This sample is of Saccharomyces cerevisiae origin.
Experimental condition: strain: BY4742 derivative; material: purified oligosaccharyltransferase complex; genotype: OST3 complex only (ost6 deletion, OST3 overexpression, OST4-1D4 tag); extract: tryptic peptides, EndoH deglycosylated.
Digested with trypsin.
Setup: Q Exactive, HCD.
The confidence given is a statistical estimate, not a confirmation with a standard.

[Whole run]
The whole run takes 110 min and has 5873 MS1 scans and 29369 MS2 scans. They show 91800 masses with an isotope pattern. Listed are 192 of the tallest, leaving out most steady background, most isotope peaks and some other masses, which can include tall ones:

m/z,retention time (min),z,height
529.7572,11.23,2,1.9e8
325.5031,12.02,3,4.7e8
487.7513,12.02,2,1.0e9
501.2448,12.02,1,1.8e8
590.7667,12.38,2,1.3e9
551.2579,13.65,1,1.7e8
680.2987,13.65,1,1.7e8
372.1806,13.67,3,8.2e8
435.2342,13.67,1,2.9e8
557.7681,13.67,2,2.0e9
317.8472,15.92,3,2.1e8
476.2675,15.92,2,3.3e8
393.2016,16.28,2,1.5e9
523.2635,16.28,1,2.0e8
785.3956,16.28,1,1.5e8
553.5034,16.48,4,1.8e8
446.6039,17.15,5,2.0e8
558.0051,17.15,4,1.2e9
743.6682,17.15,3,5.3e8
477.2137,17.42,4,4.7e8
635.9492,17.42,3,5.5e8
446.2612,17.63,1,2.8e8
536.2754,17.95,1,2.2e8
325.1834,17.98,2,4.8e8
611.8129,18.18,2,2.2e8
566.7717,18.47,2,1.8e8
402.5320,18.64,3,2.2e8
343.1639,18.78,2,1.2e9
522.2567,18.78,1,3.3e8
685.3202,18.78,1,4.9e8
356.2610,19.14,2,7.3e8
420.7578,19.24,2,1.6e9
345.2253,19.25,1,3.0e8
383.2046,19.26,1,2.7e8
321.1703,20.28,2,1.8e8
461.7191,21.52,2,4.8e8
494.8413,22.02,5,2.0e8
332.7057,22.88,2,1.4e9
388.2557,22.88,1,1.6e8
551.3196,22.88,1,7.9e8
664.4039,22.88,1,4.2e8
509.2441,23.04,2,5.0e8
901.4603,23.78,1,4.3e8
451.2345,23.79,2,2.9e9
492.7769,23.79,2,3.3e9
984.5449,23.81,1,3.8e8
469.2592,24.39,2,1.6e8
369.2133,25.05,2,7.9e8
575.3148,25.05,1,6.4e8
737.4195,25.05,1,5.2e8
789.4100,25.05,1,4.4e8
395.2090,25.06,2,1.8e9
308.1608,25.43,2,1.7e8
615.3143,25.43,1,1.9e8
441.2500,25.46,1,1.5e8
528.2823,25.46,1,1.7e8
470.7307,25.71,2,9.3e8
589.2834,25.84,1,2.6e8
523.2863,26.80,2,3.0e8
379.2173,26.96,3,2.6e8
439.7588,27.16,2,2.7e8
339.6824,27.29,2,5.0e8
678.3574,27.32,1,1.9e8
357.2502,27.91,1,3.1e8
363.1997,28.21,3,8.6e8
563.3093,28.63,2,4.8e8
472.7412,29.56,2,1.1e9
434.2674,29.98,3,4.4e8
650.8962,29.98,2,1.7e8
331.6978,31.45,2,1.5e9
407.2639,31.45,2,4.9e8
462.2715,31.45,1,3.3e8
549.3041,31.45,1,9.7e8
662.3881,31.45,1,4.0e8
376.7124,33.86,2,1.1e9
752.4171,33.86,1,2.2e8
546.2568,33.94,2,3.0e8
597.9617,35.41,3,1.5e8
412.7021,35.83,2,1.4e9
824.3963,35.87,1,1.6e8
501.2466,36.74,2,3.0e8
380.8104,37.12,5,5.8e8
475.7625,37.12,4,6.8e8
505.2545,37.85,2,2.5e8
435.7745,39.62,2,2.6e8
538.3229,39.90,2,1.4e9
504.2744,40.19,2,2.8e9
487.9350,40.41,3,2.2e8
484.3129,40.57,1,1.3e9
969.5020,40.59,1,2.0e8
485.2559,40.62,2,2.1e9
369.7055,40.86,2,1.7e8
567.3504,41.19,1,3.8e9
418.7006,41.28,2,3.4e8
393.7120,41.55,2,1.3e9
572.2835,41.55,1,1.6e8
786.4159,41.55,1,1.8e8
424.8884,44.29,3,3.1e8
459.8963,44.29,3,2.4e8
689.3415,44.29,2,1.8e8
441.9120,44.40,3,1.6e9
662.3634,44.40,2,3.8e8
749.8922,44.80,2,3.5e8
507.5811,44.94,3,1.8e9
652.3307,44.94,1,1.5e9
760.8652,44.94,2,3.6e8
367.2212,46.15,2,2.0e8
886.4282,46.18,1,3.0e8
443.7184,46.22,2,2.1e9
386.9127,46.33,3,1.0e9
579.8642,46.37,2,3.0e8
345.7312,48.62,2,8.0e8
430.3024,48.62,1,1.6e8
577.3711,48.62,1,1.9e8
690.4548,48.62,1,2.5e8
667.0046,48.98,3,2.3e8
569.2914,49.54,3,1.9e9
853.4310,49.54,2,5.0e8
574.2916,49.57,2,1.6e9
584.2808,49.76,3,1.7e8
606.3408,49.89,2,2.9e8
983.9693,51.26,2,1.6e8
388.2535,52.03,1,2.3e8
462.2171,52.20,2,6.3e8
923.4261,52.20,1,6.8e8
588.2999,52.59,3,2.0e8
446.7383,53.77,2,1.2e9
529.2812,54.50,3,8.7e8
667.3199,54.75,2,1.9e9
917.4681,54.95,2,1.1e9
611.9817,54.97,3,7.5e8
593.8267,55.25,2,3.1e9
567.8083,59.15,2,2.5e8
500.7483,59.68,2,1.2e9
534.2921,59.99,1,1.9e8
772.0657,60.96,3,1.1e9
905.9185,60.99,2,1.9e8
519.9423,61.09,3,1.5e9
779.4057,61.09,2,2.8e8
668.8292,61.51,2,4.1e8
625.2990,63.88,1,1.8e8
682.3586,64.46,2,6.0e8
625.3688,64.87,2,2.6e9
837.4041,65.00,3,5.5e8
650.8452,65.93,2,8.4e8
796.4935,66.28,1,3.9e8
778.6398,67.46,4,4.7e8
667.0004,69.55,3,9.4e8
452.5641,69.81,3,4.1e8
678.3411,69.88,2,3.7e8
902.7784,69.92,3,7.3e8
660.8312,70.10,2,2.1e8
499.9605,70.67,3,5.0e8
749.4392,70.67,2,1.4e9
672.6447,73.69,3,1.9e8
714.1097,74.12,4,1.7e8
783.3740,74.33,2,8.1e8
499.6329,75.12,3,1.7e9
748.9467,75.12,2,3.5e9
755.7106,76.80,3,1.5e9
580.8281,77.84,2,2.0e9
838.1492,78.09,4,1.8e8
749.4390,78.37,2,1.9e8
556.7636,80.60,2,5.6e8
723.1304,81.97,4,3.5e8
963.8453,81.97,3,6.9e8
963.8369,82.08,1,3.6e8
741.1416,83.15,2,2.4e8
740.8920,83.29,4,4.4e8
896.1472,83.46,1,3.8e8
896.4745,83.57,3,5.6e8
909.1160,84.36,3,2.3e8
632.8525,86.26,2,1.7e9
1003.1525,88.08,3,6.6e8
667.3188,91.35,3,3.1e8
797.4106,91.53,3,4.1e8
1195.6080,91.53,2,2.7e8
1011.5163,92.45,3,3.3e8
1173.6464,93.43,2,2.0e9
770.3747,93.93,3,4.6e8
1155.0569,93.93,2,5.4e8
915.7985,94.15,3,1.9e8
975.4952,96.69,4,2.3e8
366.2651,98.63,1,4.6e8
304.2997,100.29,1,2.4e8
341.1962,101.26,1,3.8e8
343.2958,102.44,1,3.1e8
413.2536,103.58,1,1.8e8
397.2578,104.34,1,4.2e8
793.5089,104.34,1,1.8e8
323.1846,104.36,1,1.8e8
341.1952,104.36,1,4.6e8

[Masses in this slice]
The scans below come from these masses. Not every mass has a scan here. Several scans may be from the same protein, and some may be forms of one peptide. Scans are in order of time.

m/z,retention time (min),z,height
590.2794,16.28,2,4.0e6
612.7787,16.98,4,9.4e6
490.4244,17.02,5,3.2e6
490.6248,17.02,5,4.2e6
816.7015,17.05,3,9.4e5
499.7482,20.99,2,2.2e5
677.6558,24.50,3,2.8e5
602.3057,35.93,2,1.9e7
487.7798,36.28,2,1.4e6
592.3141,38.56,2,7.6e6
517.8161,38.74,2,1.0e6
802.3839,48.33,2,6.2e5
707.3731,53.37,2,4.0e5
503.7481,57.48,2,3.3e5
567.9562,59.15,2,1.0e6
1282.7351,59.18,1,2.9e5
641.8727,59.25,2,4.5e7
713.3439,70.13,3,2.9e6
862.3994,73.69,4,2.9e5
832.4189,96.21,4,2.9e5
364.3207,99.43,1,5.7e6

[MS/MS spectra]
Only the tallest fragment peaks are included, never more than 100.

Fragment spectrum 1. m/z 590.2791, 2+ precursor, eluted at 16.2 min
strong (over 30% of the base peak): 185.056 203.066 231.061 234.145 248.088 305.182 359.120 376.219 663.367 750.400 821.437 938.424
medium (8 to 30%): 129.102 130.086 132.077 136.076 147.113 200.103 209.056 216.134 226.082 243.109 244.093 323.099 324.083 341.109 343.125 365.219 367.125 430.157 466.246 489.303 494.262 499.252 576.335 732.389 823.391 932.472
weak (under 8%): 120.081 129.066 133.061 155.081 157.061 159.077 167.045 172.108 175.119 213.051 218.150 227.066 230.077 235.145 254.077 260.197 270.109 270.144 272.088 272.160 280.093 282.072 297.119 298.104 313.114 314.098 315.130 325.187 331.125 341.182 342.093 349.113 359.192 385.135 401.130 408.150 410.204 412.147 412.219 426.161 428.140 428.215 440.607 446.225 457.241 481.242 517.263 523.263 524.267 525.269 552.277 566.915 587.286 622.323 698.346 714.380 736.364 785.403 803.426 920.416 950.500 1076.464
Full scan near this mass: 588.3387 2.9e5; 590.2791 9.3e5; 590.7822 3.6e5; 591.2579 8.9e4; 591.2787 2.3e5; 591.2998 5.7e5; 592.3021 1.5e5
Annotation:
| m/z | ion |
|---|---|
| 129.102 | y1-H2O |
| 130.086 | y1-NH3 |
| 147.113 | y1 |
| 159.077 | int. AS |
| 172.108 | int. QA-CO |
| 200.103 | int. QA |
| 203.066 | a2 |
| 213.051 | b2-H2O |
| 216.134 | y2-H2O |
| 231.061 | b2 |
| 234.145 | y2 |
| 244.093 | int. DQ |
| 272.160 | int. SIA |
| 305.182 | y3 |
| 315.130 | int. DQA |
| 331.125 | a3 |
| 341.109 | b3-H2O |
| 342.093 | b3-NH3 |
| 359.120 | b3 |
| 359.192 | y4-NH3 |
| 376.219 | y4 |
| 412.147 | b4-H2O |
| 430.157 | b4 |
| 466.246 | y10-H2O++ |
| 489.303 | y5 |
| 576.335 | y6 |
| 663.367 | y7 |
| 732.389 | y8-H2O |
| 750.400 | y8 |
| 803.426 | y9-H2O |
| 821.437 | y9 |
| 932.472 | y10-NH3 |
Likeliest peptide: DDQASSSIAASK
Estimated probability: 0.99
From: Nucleoporin NUP100/NSP100 (NUP100, Q02629)
Likely also present: NQDSNQEFAK [z=2] - y2 218.150, b2 243.109, y3 365.219, y4 494.262, y5 622.323, y6 736.364, y7 823.391, y8 938.424

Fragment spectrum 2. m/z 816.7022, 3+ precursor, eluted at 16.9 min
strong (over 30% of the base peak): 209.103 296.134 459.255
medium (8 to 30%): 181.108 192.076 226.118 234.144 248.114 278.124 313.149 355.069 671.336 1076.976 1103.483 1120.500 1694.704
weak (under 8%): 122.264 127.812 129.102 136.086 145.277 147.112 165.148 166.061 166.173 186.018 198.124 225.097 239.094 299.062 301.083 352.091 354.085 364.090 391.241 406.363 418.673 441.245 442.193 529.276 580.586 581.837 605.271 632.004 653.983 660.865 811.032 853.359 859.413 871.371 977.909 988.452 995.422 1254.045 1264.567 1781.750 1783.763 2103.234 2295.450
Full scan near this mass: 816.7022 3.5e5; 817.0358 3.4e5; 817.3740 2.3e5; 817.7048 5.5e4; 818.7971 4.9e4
Annotation:
| m/z | ion |
|---|---|
| 129.102 | y1-H2O |
| 147.112 | y1 |
| 181.108 | a2 |
| 198.124 | int. PQ-CO |
| 209.103 | b2 |
| 225.097 | int. HS |
| 226.118 | int. PQ |
| 234.144 | y2 |
| 278.124 | b3-H2O |
| 296.134 | b3 |
| 313.149 | int. SPQ |
| 441.245 | y4-H2O |
| 442.193 | int. PQTD |
| 459.255 | y4 |
| 605.271 | b6-NH3 |
| 671.336 | y6 |
| 859.413 | y8 |
| 988.452 | y9 |
| 995.422 | b18++ |
| 1076.976 | y19++ |
| 1103.483 | y10 |
| 1120.500 | y20++ |
Likeliest peptide: AHSPQTDLKDDHDESTPDPQSK
Estimated probability: 0.90
From: Nucleoporin NUP100/NSP100 (NUP100, Q02629)

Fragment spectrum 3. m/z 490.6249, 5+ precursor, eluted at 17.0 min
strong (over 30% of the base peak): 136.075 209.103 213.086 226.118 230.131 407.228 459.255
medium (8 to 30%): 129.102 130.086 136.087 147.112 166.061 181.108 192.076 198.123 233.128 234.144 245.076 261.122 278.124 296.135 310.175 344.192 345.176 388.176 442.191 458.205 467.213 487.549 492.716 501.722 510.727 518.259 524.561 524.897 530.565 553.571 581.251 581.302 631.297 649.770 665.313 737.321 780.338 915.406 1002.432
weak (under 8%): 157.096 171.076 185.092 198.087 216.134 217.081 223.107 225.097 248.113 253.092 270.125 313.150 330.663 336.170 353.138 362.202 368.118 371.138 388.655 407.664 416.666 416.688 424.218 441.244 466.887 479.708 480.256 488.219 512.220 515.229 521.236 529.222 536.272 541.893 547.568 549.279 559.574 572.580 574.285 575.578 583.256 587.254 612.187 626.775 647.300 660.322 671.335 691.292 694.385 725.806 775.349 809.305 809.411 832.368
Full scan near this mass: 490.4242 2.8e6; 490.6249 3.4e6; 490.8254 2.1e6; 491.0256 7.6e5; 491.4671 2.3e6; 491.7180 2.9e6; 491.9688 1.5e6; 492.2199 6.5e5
Annotation:
| m/z | ion |
|---|---|
| 129.102 | y1-H2O |
| 130.086 | y1-NH3 |
| 147.112 | y1 |
| 181.108 | a2 |
| 209.103 | b2 |
| 216.134 | y2-H2O |
| 230.131 | y4++ |
| 234.144 | y2 |
| 278.124 | b3-H2O |
| 296.135 | b3 |
| 313.150 | int. SPQ |
| 336.170 | y6++ |
| 344.192 | y3-H2O |
| 345.176 | y3-NH3 |
| 362.202 | y3 |
| 368.118 | int. DDH |
| 441.244 | y4-H2O |
| 442.191 | int. PQTD |
| 459.255 | y4 |
| 487.549 | b13+++ |
| 530.565 | b14+++ |
| 559.574 | b15+++ |
| 574.285 | y5 |
| 671.335 | y6 |
| 737.321 | b7 |
Likeliest peptide: AHSPQTDLKDDHDESTPDPQSK picked at isotope +1
Estimated probability: 0.99
From: Nucleoporin NUP100/NSP100 (NUP100, Q02629)

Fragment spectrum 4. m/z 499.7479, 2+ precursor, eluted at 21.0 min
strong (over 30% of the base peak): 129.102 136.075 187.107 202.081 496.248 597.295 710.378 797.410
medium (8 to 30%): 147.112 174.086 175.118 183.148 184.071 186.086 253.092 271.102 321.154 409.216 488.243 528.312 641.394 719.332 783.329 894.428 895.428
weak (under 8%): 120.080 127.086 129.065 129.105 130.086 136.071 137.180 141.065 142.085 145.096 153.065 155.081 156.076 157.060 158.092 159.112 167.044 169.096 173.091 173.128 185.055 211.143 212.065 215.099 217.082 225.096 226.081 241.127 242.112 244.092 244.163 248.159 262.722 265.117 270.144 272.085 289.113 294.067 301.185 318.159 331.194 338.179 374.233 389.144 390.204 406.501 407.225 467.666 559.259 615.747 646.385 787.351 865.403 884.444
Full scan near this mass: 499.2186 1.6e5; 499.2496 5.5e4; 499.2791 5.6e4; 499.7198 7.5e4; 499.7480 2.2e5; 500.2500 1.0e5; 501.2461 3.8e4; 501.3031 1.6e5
Annotation:
| m/z | ion |
|---|---|
| 136.075 | immonium Y |
| 158.092 | y1-NH3 |
| 174.086 | a2 |
| 175.118 | y1 |
| 184.071 | b2-H2O |
| 185.055 | b2-NH3 |
| 202.081 | b2 |
| 271.102 | b3-H2O |
| 272.085 | b3-NH3 |
| 289.113 | b3 |
| 321.154 | y2-NH3 |
| 338.179 | y2 |
| 390.204 | y7-H2O++ |
| 409.216 | y3 |
| 496.248 | y4 |
| 597.295 | y5 |
| 710.378 | y6 |
| 797.410 | y7 |
| 884.444 | y8 |
Likeliest peptide: NSSLTSAYR
Estimated probability: 0.99
From: Nucleoporin NUP100/NSP100 (NUP100, Q02629)

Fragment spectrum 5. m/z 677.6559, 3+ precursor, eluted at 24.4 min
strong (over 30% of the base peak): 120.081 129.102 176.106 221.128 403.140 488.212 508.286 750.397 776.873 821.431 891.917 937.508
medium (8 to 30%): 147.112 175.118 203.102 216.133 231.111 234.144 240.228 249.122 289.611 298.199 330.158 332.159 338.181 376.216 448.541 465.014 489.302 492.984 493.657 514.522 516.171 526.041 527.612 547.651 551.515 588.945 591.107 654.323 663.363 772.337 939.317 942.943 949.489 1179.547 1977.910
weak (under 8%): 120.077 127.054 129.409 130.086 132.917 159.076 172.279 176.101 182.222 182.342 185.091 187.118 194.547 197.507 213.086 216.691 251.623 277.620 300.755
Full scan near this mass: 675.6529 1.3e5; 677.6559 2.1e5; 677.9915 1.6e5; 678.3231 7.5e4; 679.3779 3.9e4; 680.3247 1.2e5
Relative to scan 1, this peptide measures about 851.40 Da heavier. Recurring here: scan 1's y1, y2, y4, y5, y7, y8 and y9.
Annotation:
| m/z | ion |
|---|---|
| 120.081 | immonium F |
| 129.102 | y1-H2O |
| 130.086 | y1-NH3 |
| 147.112 | y1 |
| 159.076 | int. SA |
| 185.091 | int. TT-H2O |
| 203.102 | int. TT |
| 216.133 | y2-H2O |
| 221.128 | a2 |
| 231.111 | b2-H2O |
| 234.144 | y2 |
| 249.122 | b2 |
| 332.159 | b3-H2O |
| 376.216 | y4 |
| 489.302 | y5 |
| 654.323 | y13++ |
| 663.363 | y7 |
| 750.397 | y8 |
| 776.873 | y16++ |
| 821.431 | y9 |
| 891.917 | y18++ |
| 949.489 | y10 |
| 1179.547 | y12 |
Likeliest peptide: FTTESASKDDQASSSIAASK
Estimated probability: 0.99
From: Nucleoporin NUP100/NSP100 (NUP100, Q02629)

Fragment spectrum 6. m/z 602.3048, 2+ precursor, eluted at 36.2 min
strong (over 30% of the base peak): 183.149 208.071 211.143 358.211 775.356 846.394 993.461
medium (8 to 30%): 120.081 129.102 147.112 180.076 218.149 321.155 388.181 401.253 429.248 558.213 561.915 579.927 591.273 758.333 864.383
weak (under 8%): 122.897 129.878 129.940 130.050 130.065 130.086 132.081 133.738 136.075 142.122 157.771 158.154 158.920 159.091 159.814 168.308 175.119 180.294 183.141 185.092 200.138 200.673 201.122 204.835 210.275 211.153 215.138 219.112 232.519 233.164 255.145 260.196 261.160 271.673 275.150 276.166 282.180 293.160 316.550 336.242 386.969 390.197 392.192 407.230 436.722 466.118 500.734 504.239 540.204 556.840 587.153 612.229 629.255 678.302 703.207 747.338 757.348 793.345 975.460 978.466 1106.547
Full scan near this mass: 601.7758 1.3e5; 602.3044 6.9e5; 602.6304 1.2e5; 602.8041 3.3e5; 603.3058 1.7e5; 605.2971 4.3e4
Annotation:
| m/z | ion |
|---|---|
| 120.081 | immonium F |
| 129.102 | y1-H2O |
| 130.086 | y1-NH3 |
| 147.112 | y1 |
| 183.149 | a2 |
| 185.092 | int. PS |
| 200.138 | y2-H2O |
| 201.122 | y2-NH3 |
| 211.143 | b2 |
| 218.149 | y2 |
| 219.112 | int. FA |
| 233.164 | int. LF-CO |
| 261.160 | int. LF |
| 358.211 | b3 |
| 388.181 | y8++ |
| 390.197 | y4 |
| 401.253 | a4 |
| 429.248 | b4 |
| 504.239 | y5 |
| 558.213 | int. PSSNGD |
| 591.273 | y6 |
| 678.302 | y7 |
| 757.348 | y8-H2O |
| 758.333 | y8-NH3 |
| 775.356 | y8 |
| 846.394 | y9 |
| 993.461 | y10 |
| 1106.547 | y11 |
Likeliest peptide: PLFAPSSNGDAK
Estimated probability: 0.99
From: Nucleoporin NUP100/NSP100 (NUP100, Q02629)

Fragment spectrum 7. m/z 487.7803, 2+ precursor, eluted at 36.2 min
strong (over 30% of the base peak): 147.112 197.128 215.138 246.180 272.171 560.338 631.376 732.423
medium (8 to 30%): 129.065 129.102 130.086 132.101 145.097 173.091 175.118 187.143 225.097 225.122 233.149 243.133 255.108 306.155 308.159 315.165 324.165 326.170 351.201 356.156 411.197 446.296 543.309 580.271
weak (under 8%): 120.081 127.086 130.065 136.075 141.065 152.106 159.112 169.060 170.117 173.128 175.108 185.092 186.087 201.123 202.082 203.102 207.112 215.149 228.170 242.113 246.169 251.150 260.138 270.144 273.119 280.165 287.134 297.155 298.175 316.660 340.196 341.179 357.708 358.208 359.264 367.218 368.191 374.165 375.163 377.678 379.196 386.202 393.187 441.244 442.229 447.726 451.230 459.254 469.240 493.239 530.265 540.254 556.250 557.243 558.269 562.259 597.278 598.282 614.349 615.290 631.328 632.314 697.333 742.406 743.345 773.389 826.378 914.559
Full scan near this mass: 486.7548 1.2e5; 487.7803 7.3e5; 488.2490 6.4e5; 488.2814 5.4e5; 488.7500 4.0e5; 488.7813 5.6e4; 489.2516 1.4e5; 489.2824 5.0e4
Annotation:
| m/z | ion |
|---|---|
| 129.102 | y1-H2O |
| 130.086 | y1-NH3 |
| 145.097 | int. TA-CO |
| 147.112 | y1 |
| 173.091 | int. TA |
| 173.128 | int. SI-CO |
| 186.087 | int. AN |
| 201.123 | int. SI |
| 202.082 | int. NS |
| 215.138 | a2 |
| 225.122 | b2-H2O |
| 228.170 | y2-H2O |
| 243.133 | b2 |
| 246.180 | y2 |
| 255.108 | int. ANS-H2O |
| 273.119 | int. ANS |
| 287.134 | int. TAN |
| 297.155 | int. NSI-H2O |
| 315.165 | int. NSI |
| 326.170 | b3-H2O |
| 357.708 | y7-H2O++ |
| 359.264 | y3 |
| 374.165 | int. TANS |
| 386.202 | int. ANSI |
| 446.296 | y4 |
| 543.309 | y5-NH3 |
| 560.338 | y5 |
| 598.282 | b6-H2O |
| 614.349 | y6-NH3 |
| 631.376 | y6 |
| 732.423 | y7 |
Likeliest peptide: ELTANSIVK
Estimated probability: 0.99
From: Dol-P-Man:Man(7)GlcNAc(2)-PP-Dol alpha-1,6-mannosyltransferase (ALG12, P53730)

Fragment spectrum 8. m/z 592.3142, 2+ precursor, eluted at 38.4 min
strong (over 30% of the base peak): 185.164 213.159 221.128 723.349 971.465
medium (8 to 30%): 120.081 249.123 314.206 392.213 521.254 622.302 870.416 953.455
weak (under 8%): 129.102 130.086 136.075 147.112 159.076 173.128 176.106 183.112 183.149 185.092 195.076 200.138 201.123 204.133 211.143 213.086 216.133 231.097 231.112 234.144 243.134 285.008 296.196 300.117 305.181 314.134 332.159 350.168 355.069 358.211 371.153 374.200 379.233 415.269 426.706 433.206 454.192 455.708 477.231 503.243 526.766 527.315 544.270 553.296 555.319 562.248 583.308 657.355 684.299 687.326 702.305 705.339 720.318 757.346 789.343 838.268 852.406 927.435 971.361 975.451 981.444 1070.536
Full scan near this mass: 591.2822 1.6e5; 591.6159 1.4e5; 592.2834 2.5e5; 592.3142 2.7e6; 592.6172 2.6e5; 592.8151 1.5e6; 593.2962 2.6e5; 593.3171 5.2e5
Annotation:
| m/z | ion |
|---|---|
| 120.081 | immonium F |
| 129.102 | y1-H2O |
| 130.086 | y1-NH3 |
| 147.112 | y1 |
| 159.076 | int. SA |
| 173.128 | int. VT-CO |
| 183.112 | int. VT-H2O |
| 185.164 | a2 |
| 201.123 | int. VT |
| 213.086 | int. TE-H2O |
| 213.159 | b2 |
| 216.133 | y2-H2O |
| 221.128 | int. TF-CO |
| 231.097 | int. TE |
| 231.112 | int. TF-H2O |
| 234.144 | y2 |
| 249.123 | int. TF |
| 296.196 | b3-H2O |
| 305.181 | y3 |
| 314.206 | b3 |
| 332.159 | int. TFT-H2O |
| 350.168 | int. TFT |
| 374.200 | y4-H2O |
| 392.213 | y4 |
| 426.706 | y8-H2O++ |
| 477.231 | y9-H2O++ |
| 503.243 | y5-H2O |
| 521.254 | y5 |
| 526.766 | y10-H2O++ |
| 583.308 | prec-H2O++ |
| 622.302 | y6 |
| 705.339 | y7-H2O |
| 723.349 | y7 |
| 852.406 | y8-H2O |
| 870.416 | y8 |
| 953.455 | y9-H2O |
| 971.465 | y9 |
| 1070.536 | y10 |
Likeliest peptide: LVTFTTESASK
Estimated probability: 0.99
From: Nucleoporin NUP100/NSP100 (NUP100, Q02629)

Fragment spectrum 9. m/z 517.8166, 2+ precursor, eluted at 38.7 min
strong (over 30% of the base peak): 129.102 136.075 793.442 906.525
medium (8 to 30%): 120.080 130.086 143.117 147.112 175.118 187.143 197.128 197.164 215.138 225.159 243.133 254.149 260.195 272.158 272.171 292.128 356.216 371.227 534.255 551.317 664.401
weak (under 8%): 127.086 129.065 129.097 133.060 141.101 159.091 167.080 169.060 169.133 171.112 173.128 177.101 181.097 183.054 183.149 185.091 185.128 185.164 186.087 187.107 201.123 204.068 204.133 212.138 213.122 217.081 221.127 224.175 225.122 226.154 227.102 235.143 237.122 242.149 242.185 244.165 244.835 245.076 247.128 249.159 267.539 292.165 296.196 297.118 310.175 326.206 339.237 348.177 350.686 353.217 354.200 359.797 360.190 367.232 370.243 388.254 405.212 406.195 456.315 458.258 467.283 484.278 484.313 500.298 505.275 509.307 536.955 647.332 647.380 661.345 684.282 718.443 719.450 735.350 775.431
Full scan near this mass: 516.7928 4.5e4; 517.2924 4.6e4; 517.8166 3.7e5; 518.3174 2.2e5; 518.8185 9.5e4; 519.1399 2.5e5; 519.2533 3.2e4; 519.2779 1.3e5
Annotation:
| m/z | ion |
|---|---|
| 120.080 | immonium F |
| 129.102 | y1-H2O |
| 130.086 | y1-NH3 |
| 147.112 | y1 |
| 224.175 | b2-H2O |
| 225.159 | b2-NH3 |
| 242.185 | b2 |
| 260.195 | y2 |
| 775.431 | b7 |
| 793.442 | y7 |
| 906.525 | y8 |
Likeliest peptide: KISLFDAIK
Estimated probability: 0.35
From: Dol-P-Man:Man(7)GlcNAc(2)-PP-Dol alpha-1,6-mannosyltransferase (ALG12, P53730), if the peptide is right

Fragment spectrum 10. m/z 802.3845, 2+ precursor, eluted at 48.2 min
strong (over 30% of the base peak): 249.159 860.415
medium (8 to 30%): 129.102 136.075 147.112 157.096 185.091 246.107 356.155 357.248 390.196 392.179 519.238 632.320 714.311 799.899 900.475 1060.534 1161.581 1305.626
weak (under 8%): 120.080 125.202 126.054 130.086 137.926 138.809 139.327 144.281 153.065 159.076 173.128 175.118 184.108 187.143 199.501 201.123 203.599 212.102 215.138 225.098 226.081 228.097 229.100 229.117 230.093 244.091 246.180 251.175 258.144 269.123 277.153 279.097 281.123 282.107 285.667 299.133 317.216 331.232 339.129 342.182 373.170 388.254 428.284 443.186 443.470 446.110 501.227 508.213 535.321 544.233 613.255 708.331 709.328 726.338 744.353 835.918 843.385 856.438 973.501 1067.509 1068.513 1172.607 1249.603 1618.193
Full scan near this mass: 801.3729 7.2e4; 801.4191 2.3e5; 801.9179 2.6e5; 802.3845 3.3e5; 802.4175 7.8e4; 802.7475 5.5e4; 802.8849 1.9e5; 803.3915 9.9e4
Annotation:
| m/z | ion |
|---|---|
| 129.102 | y1-H2O |
| 130.086 | y1-NH3 |
| 147.112 | y1 |
| 157.096 | a2 |
| 173.128 | int. SI-CO |
| 184.108 | int. PN-CO |
| 185.091 | b2 |
| 201.123 | int. SI |
| 212.102 | int. PN |
| 226.081 | int. EN-H2O |
| 228.097 | int. GST-H2O |
| 229.100 | int. PM |
| 244.091 | int. EN |
| 246.107 | int. GST |
| 258.144 | y2-H2O |
| 269.123 | int. PNG |
| 281.123 | b3-H2O |
| 282.107 | b3-NH3 |
| 299.133 | b3 |
| 339.129 | b4-NH3 |
| 342.182 | int. IPM |
| 356.155 | b4 |
| 373.170 | y3-NH3 |
| 390.196 | y3 |
| 443.186 | b5 |
| 501.227 | y4-H2O |
| 519.238 | y4 |
| 544.233 | b6 |
| 613.255 | b7-H2O |
| 632.320 | y5 |
| 714.311 | int. PMIENE |
| 726.338 | b8-H2O |
| 744.353 | b8 |
| 843.385 | y7-NH3 |
| 860.415 | y7 |
| 973.501 | y8 |
| 1060.534 | y9 |
| 1067.509 | b11-H2O |
| 1068.513 | b11-H2O M+1 |
| 1161.581 | y10 |
| 1305.626 | y12 |
Likeliest peptide: SPNGSTSIPMIENEK
Estimated probability: 0.99
From: Nucleoporin NUP100/NSP100 (NUP100, Q02629)

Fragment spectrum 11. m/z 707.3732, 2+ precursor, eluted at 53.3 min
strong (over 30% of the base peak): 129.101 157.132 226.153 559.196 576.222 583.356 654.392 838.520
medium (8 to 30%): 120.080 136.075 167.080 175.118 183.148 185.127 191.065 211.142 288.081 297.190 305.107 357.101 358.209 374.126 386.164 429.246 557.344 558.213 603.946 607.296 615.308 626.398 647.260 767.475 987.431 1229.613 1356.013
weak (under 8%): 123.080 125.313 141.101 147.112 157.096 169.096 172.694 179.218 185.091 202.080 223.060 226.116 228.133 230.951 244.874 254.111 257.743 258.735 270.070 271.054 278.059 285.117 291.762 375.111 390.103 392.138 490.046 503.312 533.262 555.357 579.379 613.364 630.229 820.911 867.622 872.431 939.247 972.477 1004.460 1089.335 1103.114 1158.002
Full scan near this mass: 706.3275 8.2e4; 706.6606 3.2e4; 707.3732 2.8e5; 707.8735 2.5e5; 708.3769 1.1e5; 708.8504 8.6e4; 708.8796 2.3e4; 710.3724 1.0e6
Annotation:
| m/z | ion |
|---|---|
| 120.080 | immonium F |
| 157.132 | a2 |
| 185.127 | b2 |
| 191.065 | y2 |
| 288.081 | y3-NH3 |
| 297.190 | int. APK |
| 305.107 | y3 |
| 358.209 | int. PLF |
| 374.126 | y4-H2O |
| 375.111 | y4-NH3 |
| 386.164 | int. PSSN |
| 392.138 | y4 |
| 429.246 | int. PLFA |
| 558.213 | y6-H2O |
| 559.196 | y6-NH3 |
| 576.222 | y6 |
| 583.356 | int. PKPLF |
| 615.308 | y12++ |
| 630.229 | y7-NH3 |
| 647.260 | y7 |
| 654.392 | int. PKPLFA |
| 767.475 | b7 |
| 838.520 | b8 |
| 987.431 | y10-NH3 |
| 1004.460 | y10 |
| 1229.613 | y12 |
Likeliest peptide: LAPKPLFAPSSNGD
Estimated probability: 0.98
From: Nucleoporin NUP100/NSP100 (NUP100, Q02629)

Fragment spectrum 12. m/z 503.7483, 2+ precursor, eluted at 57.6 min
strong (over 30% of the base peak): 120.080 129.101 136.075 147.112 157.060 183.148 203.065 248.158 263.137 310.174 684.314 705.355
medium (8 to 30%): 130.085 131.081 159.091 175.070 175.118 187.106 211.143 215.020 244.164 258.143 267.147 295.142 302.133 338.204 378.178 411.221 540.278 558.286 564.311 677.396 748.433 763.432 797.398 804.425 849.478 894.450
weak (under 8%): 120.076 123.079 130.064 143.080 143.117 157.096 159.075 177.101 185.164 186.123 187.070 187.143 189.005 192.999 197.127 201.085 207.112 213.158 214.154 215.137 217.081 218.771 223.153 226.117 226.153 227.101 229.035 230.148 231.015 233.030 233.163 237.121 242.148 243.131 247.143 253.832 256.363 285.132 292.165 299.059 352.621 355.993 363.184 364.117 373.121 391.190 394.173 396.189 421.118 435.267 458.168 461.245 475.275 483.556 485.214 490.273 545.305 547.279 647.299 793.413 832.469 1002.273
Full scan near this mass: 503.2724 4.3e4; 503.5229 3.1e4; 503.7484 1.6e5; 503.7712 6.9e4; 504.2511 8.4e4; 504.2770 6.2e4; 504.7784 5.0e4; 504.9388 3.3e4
Annotation:
| m/z | ion |
|---|---|
| 120.080 | immonium F |
| 129.101 | y1-H2O |
| 130.085 | y1-NH3 |
| 136.075 | immonium Y |
| 147.112 | y1 |
| 175.070 | a2 |
| 203.065 | b2 |
| 292.165 | y2-H2O |
| 302.133 | b3 |
| 310.174 | y2 |
| 378.178 | int. FFT-H2O |
| 396.189 | int. FFT |
| 411.221 | y3 |
| 540.278 | y4-H2O |
| 558.286 | y4 |
| 705.355 | y5 |
| 804.425 | y6 |
Likeliest peptide: SDVFFTYK
Estimated probability: 0.99
From: Dol-P-Man:Man(7)GlcNAc(2)-PP-Dol alpha-1,6-mannosyltransferase (ALG12, P53730)

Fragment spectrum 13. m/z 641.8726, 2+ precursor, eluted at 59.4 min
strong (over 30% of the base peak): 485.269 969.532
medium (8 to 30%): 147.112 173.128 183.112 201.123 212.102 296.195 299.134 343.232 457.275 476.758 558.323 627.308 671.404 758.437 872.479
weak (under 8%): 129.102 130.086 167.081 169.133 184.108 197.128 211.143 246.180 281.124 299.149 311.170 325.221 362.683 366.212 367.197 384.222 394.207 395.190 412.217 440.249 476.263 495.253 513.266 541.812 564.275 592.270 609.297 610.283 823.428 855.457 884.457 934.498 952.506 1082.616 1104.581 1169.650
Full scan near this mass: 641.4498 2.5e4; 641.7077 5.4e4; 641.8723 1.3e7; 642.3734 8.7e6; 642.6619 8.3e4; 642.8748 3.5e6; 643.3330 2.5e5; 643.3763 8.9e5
Annotation:
| m/z | ion |
|---|---|
| 129.102 | y1-H2O |
| 130.086 | y1-NH3 |
| 147.112 | y1 |
| 169.133 | int. PV-CO |
| 173.128 | a2 |
| 183.112 | b2-H2O |
| 184.108 | int. PN-CO |
| 197.128 | int. PV |
| 201.123 | b2 |
| 211.143 | int. IP |
| 212.102 | int. PN |
| 246.180 | y2 |
| 281.124 | int. PNS-H2O |
| 296.195 | b3-H2O |
| 299.134 | int. PNS |
| 311.170 | int. NPV |
| 325.221 | y3-H2O |
| 343.232 | y3 |
| 412.217 | int. SIPN |
| 440.249 | y4-NH3 |
| 457.275 | y4 |
| 476.263 | y9-H2O++ |
| 476.758 | y9-NH3++ |
| 485.269 | y9++ |
| 513.266 | int. PNSIT |
| 541.812 | y10++ |
| 558.323 | y5 |
| 627.308 | int. PNSITN |
| 671.404 | y6 |
| 758.437 | y7 |
| 855.457 | y8-NH3 |
| 872.479 | y8 |
| 952.506 | y9-NH3 |
| 969.532 | y9 |
| 1082.616 | y10 |
| 1169.650 | y11 |
Likeliest peptide: ISIPNSITNPVK
Estimated probability: 0.99
From: Nucleoporin NUP100/NSP100 (NUP100, Q02629)

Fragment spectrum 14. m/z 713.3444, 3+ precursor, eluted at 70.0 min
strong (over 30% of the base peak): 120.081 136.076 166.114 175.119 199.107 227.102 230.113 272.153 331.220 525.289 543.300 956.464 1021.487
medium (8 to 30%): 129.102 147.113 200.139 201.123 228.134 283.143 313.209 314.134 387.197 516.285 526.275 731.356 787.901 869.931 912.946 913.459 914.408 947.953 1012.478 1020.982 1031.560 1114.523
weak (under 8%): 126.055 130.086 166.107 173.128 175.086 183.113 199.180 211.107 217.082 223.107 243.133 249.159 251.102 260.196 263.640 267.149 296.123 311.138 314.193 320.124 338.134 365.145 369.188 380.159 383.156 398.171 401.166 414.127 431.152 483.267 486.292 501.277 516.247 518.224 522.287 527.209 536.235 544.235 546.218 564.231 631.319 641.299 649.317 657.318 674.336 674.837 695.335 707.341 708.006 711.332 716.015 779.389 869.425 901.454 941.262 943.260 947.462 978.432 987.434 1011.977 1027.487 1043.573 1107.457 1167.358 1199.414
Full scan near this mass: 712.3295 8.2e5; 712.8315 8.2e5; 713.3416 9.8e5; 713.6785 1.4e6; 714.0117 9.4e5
Annotation:
| m/z | ion |
|---|---|
| 120.081 | immonium F |
| 136.076 | immonium Y |
| 166.114 | y2++ |
| 175.119 | y1 |
| 199.107 | a2 |
| 200.139 | int. LN-CO |
| 217.082 | int. ES |
| 223.107 | int. SY-CO |
| 227.102 | b2 |
| 228.134 | int. LN |
| 251.102 | int. SY |
| 263.640 | y4-NH3++ |
| 272.153 | y4++ |
| 296.123 | b3-H2O |
| 313.209 | y2-H2O |
| 314.134 | b3 |
| 314.193 | y2-NH3 |
| 320.124 | int. SSY-H2O |
| 331.220 | y2 |
| 338.134 | int. SSY |
| 369.188 | int. PDR |
| 383.156 | b4-H2O |
| 401.166 | b4 |
| 431.152 | int. NSND |
| 516.285 | y8++ |
| 525.289 | y4-H2O |
| 526.275 | y4-NH3 |
| 536.235 | a5 |
| 543.300 | y4 |
| 546.218 | b5-H2O |
| 564.231 | b5 |
| 641.299 | y5-NH3 |
| 674.336 | y11++ |
| 674.837 | y11++ M+1 |
| 707.341 | prec-H2O+++ |
| 731.356 | y12++ |
| 779.389 | y13-NH3++ |
| 787.901 | y13++ |
| 869.425 | y14++ |
| 901.454 | y7-NH3 |
| 912.946 | y15++ |
| 947.462 | y16-H2O++ |
| 947.953 | y16-NH3++ |
| 956.464 | y16++ |
| 1011.977 | y17-H2O++ |
| 1012.478 | y17-NH3++ |
| 1020.982 | y17++ |
| 1031.560 | y8 |
| 1107.457 | b10 |
Likeliest peptide: PESSYLNSNDLLFDPDRR
Estimated probability: 0.99
From: Nucleoporin NUP100/NSP100 (NUP100, Q02629)

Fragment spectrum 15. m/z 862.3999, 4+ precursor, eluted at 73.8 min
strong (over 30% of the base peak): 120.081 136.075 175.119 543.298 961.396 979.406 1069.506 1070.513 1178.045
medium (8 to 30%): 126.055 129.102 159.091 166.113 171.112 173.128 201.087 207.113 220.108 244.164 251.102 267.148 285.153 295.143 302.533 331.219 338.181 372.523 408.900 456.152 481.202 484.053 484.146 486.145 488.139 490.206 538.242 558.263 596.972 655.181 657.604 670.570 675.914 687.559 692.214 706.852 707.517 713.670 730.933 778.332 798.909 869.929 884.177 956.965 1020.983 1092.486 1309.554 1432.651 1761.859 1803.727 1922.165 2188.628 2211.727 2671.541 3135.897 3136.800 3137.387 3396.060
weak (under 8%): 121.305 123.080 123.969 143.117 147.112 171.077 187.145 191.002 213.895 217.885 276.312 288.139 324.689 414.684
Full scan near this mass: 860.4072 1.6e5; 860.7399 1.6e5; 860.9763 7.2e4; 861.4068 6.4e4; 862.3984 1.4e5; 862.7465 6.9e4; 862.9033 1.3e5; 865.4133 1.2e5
Annotation:
| m/z | ion |
|---|---|
| 120.081 | immonium F |
| 136.075 | immonium Y |
| 166.113 | y2++ |
| 175.119 | y1 |
| 331.219 | y2 |
| 481.202 | b10-H2O++ |
| 490.206 | b10++ |
| 543.298 | y4 |
| 778.332 | b8 |
| 961.396 | b10-H2O |
| 979.406 | b10 |
| 1020.983 | y17++ |
| 1069.506 | y18++ |
| 1092.486 | b11 |
Likeliest peptide: SDRGSSTSNSITDPESSYLNSNDLLFDPDRR picked at isotope +1
Estimated probability: 0.85
From: Nucleoporin NUP100/NSP100 (NUP100, Q02629)

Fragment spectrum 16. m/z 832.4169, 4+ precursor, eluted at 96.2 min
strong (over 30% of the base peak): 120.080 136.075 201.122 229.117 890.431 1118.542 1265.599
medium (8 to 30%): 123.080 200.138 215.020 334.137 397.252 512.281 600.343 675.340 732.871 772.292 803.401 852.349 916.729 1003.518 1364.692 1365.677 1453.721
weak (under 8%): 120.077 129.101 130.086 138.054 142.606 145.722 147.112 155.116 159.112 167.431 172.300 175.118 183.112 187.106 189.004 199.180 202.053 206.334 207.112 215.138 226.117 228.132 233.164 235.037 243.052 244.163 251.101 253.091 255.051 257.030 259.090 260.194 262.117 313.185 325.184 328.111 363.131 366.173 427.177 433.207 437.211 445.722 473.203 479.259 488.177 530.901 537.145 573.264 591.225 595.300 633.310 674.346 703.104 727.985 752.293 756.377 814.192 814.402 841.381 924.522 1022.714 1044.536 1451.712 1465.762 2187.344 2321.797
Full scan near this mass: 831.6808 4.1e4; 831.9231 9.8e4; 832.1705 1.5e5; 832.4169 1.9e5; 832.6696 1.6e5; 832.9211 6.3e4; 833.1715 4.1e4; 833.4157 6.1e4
Annotation:
| m/z | ion |
|---|---|
| 120.080 | immonium F |
| 129.101 | y1-H2O |
| 130.086 | y1-NH3 |
| 136.075 | immonium Y |
| 147.112 | y1 |
| 159.112 | int. SV-CO |
| 187.106 | int. SV |
| 200.138 | int. NI-CO |
| 201.122 | a2 |
| 215.138 | int. LT |
| 228.132 | int. NI |
| 229.117 | b2 |
| 251.101 | int. YS |
| 253.091 | int. HD |
| 259.090 | int. EE |
| 260.194 | y2 |
| 262.117 | int. FN |
| 313.185 | int. IQA |
| 366.173 | int. IHD |
| 397.252 | y3 |
| 427.177 | b4-H2O |
| 437.211 | y7-NH3++ |
| 445.722 | y7++ |
| 479.259 | int. IHDI |
| 512.281 | y4 |
| 633.310 | y10++ |
| 675.340 | y5 |
| 803.401 | y6 |
| 890.431 | y7 |
| 1003.518 | y8 |
| 1118.542 | y9 |
| 1265.599 | y10 |
| 1364.692 | y11 |
| 1451.712 | y12 |
Likeliest peptide: VEESFNIQAIHDILTYSVFDISQYDHLK picked at isotope +2
Estimated probability: 0.75
Alternatives: VEESFN[Deamidated]IQAIHDILTYSVFDISQYDHLK picked at isotope +1 (prob. 0.10)
From: Dol-P-Man:Man(7)GlcNAc(2)-PP-Dol alpha-1,6-mannosyltransferase (ALG12, P53730)

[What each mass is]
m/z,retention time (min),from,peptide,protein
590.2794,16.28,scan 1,DDQASSSIAASK,NUP100
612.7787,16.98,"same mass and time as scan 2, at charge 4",AHSPQTDLKDDHDESTPDPQSK,NUP100
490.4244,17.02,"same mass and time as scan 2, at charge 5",AHSPQTDLKDDHDESTPDPQSK,NUP100
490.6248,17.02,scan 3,AHSPQTDLKDDHDESTPDPQSK picked at isotope +1,NUP100
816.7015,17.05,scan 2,AHSPQTDLKDDHDESTPDPQSK,NUP100
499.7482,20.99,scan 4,NSSLTSAYR,NUP100
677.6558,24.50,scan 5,FTTESASKDDQASSSIAASK,NUP100
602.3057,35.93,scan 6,PLFAPSSNGDAK,NUP100
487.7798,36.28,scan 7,ELTANSIVK,ALG12
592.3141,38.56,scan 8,LVTFTTESASK,NUP100
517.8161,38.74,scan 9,KISLFDAIK (only a guess),"ALG12, if the peptide is right"
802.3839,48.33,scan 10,SPNGSTSIPMIENEK,NUP100
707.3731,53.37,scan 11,LAPKPLFAPSSNGD,NUP100
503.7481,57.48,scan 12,SDVFFTYK,ALG12
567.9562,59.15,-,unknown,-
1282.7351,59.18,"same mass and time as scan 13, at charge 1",ISIPNSITNPVK,NUP100
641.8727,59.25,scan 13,ISIPNSITNPVK,NUP100
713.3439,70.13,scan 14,PESSYLNSNDLLFDPDRR,NUP100
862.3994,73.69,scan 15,SDRGSSTSNSITDPESSYLNSNDLLFDPDRR picked at isotope +1,NUP100
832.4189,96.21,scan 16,VEESFNIQAIHDILTYSVFDISQYDHLK picked at isotope +2 (uncertain),ALG12
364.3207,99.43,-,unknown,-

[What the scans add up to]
- Scans 1, 2, 3, 4, 5, 6, 8, 10, 11, 13, 14 and 15: 11 peptides of Nucleoporin NUP100/NSP100 (NUP100, Q02629). These scans cover residues 617-628, 641-665, 676-706, 734-756 and 761-797 of its 959 residues.
- Scans 7, 12 and 16: 3 peptides of Dol-P-Man:Man(7)GlcNAc(2)-PP-Dol alpha-1,6-mannosyltransferase (ALG12, P53730). These scans cover residues 26-53 and 526-542 of its 551 residues. Scan 9 may belong here too.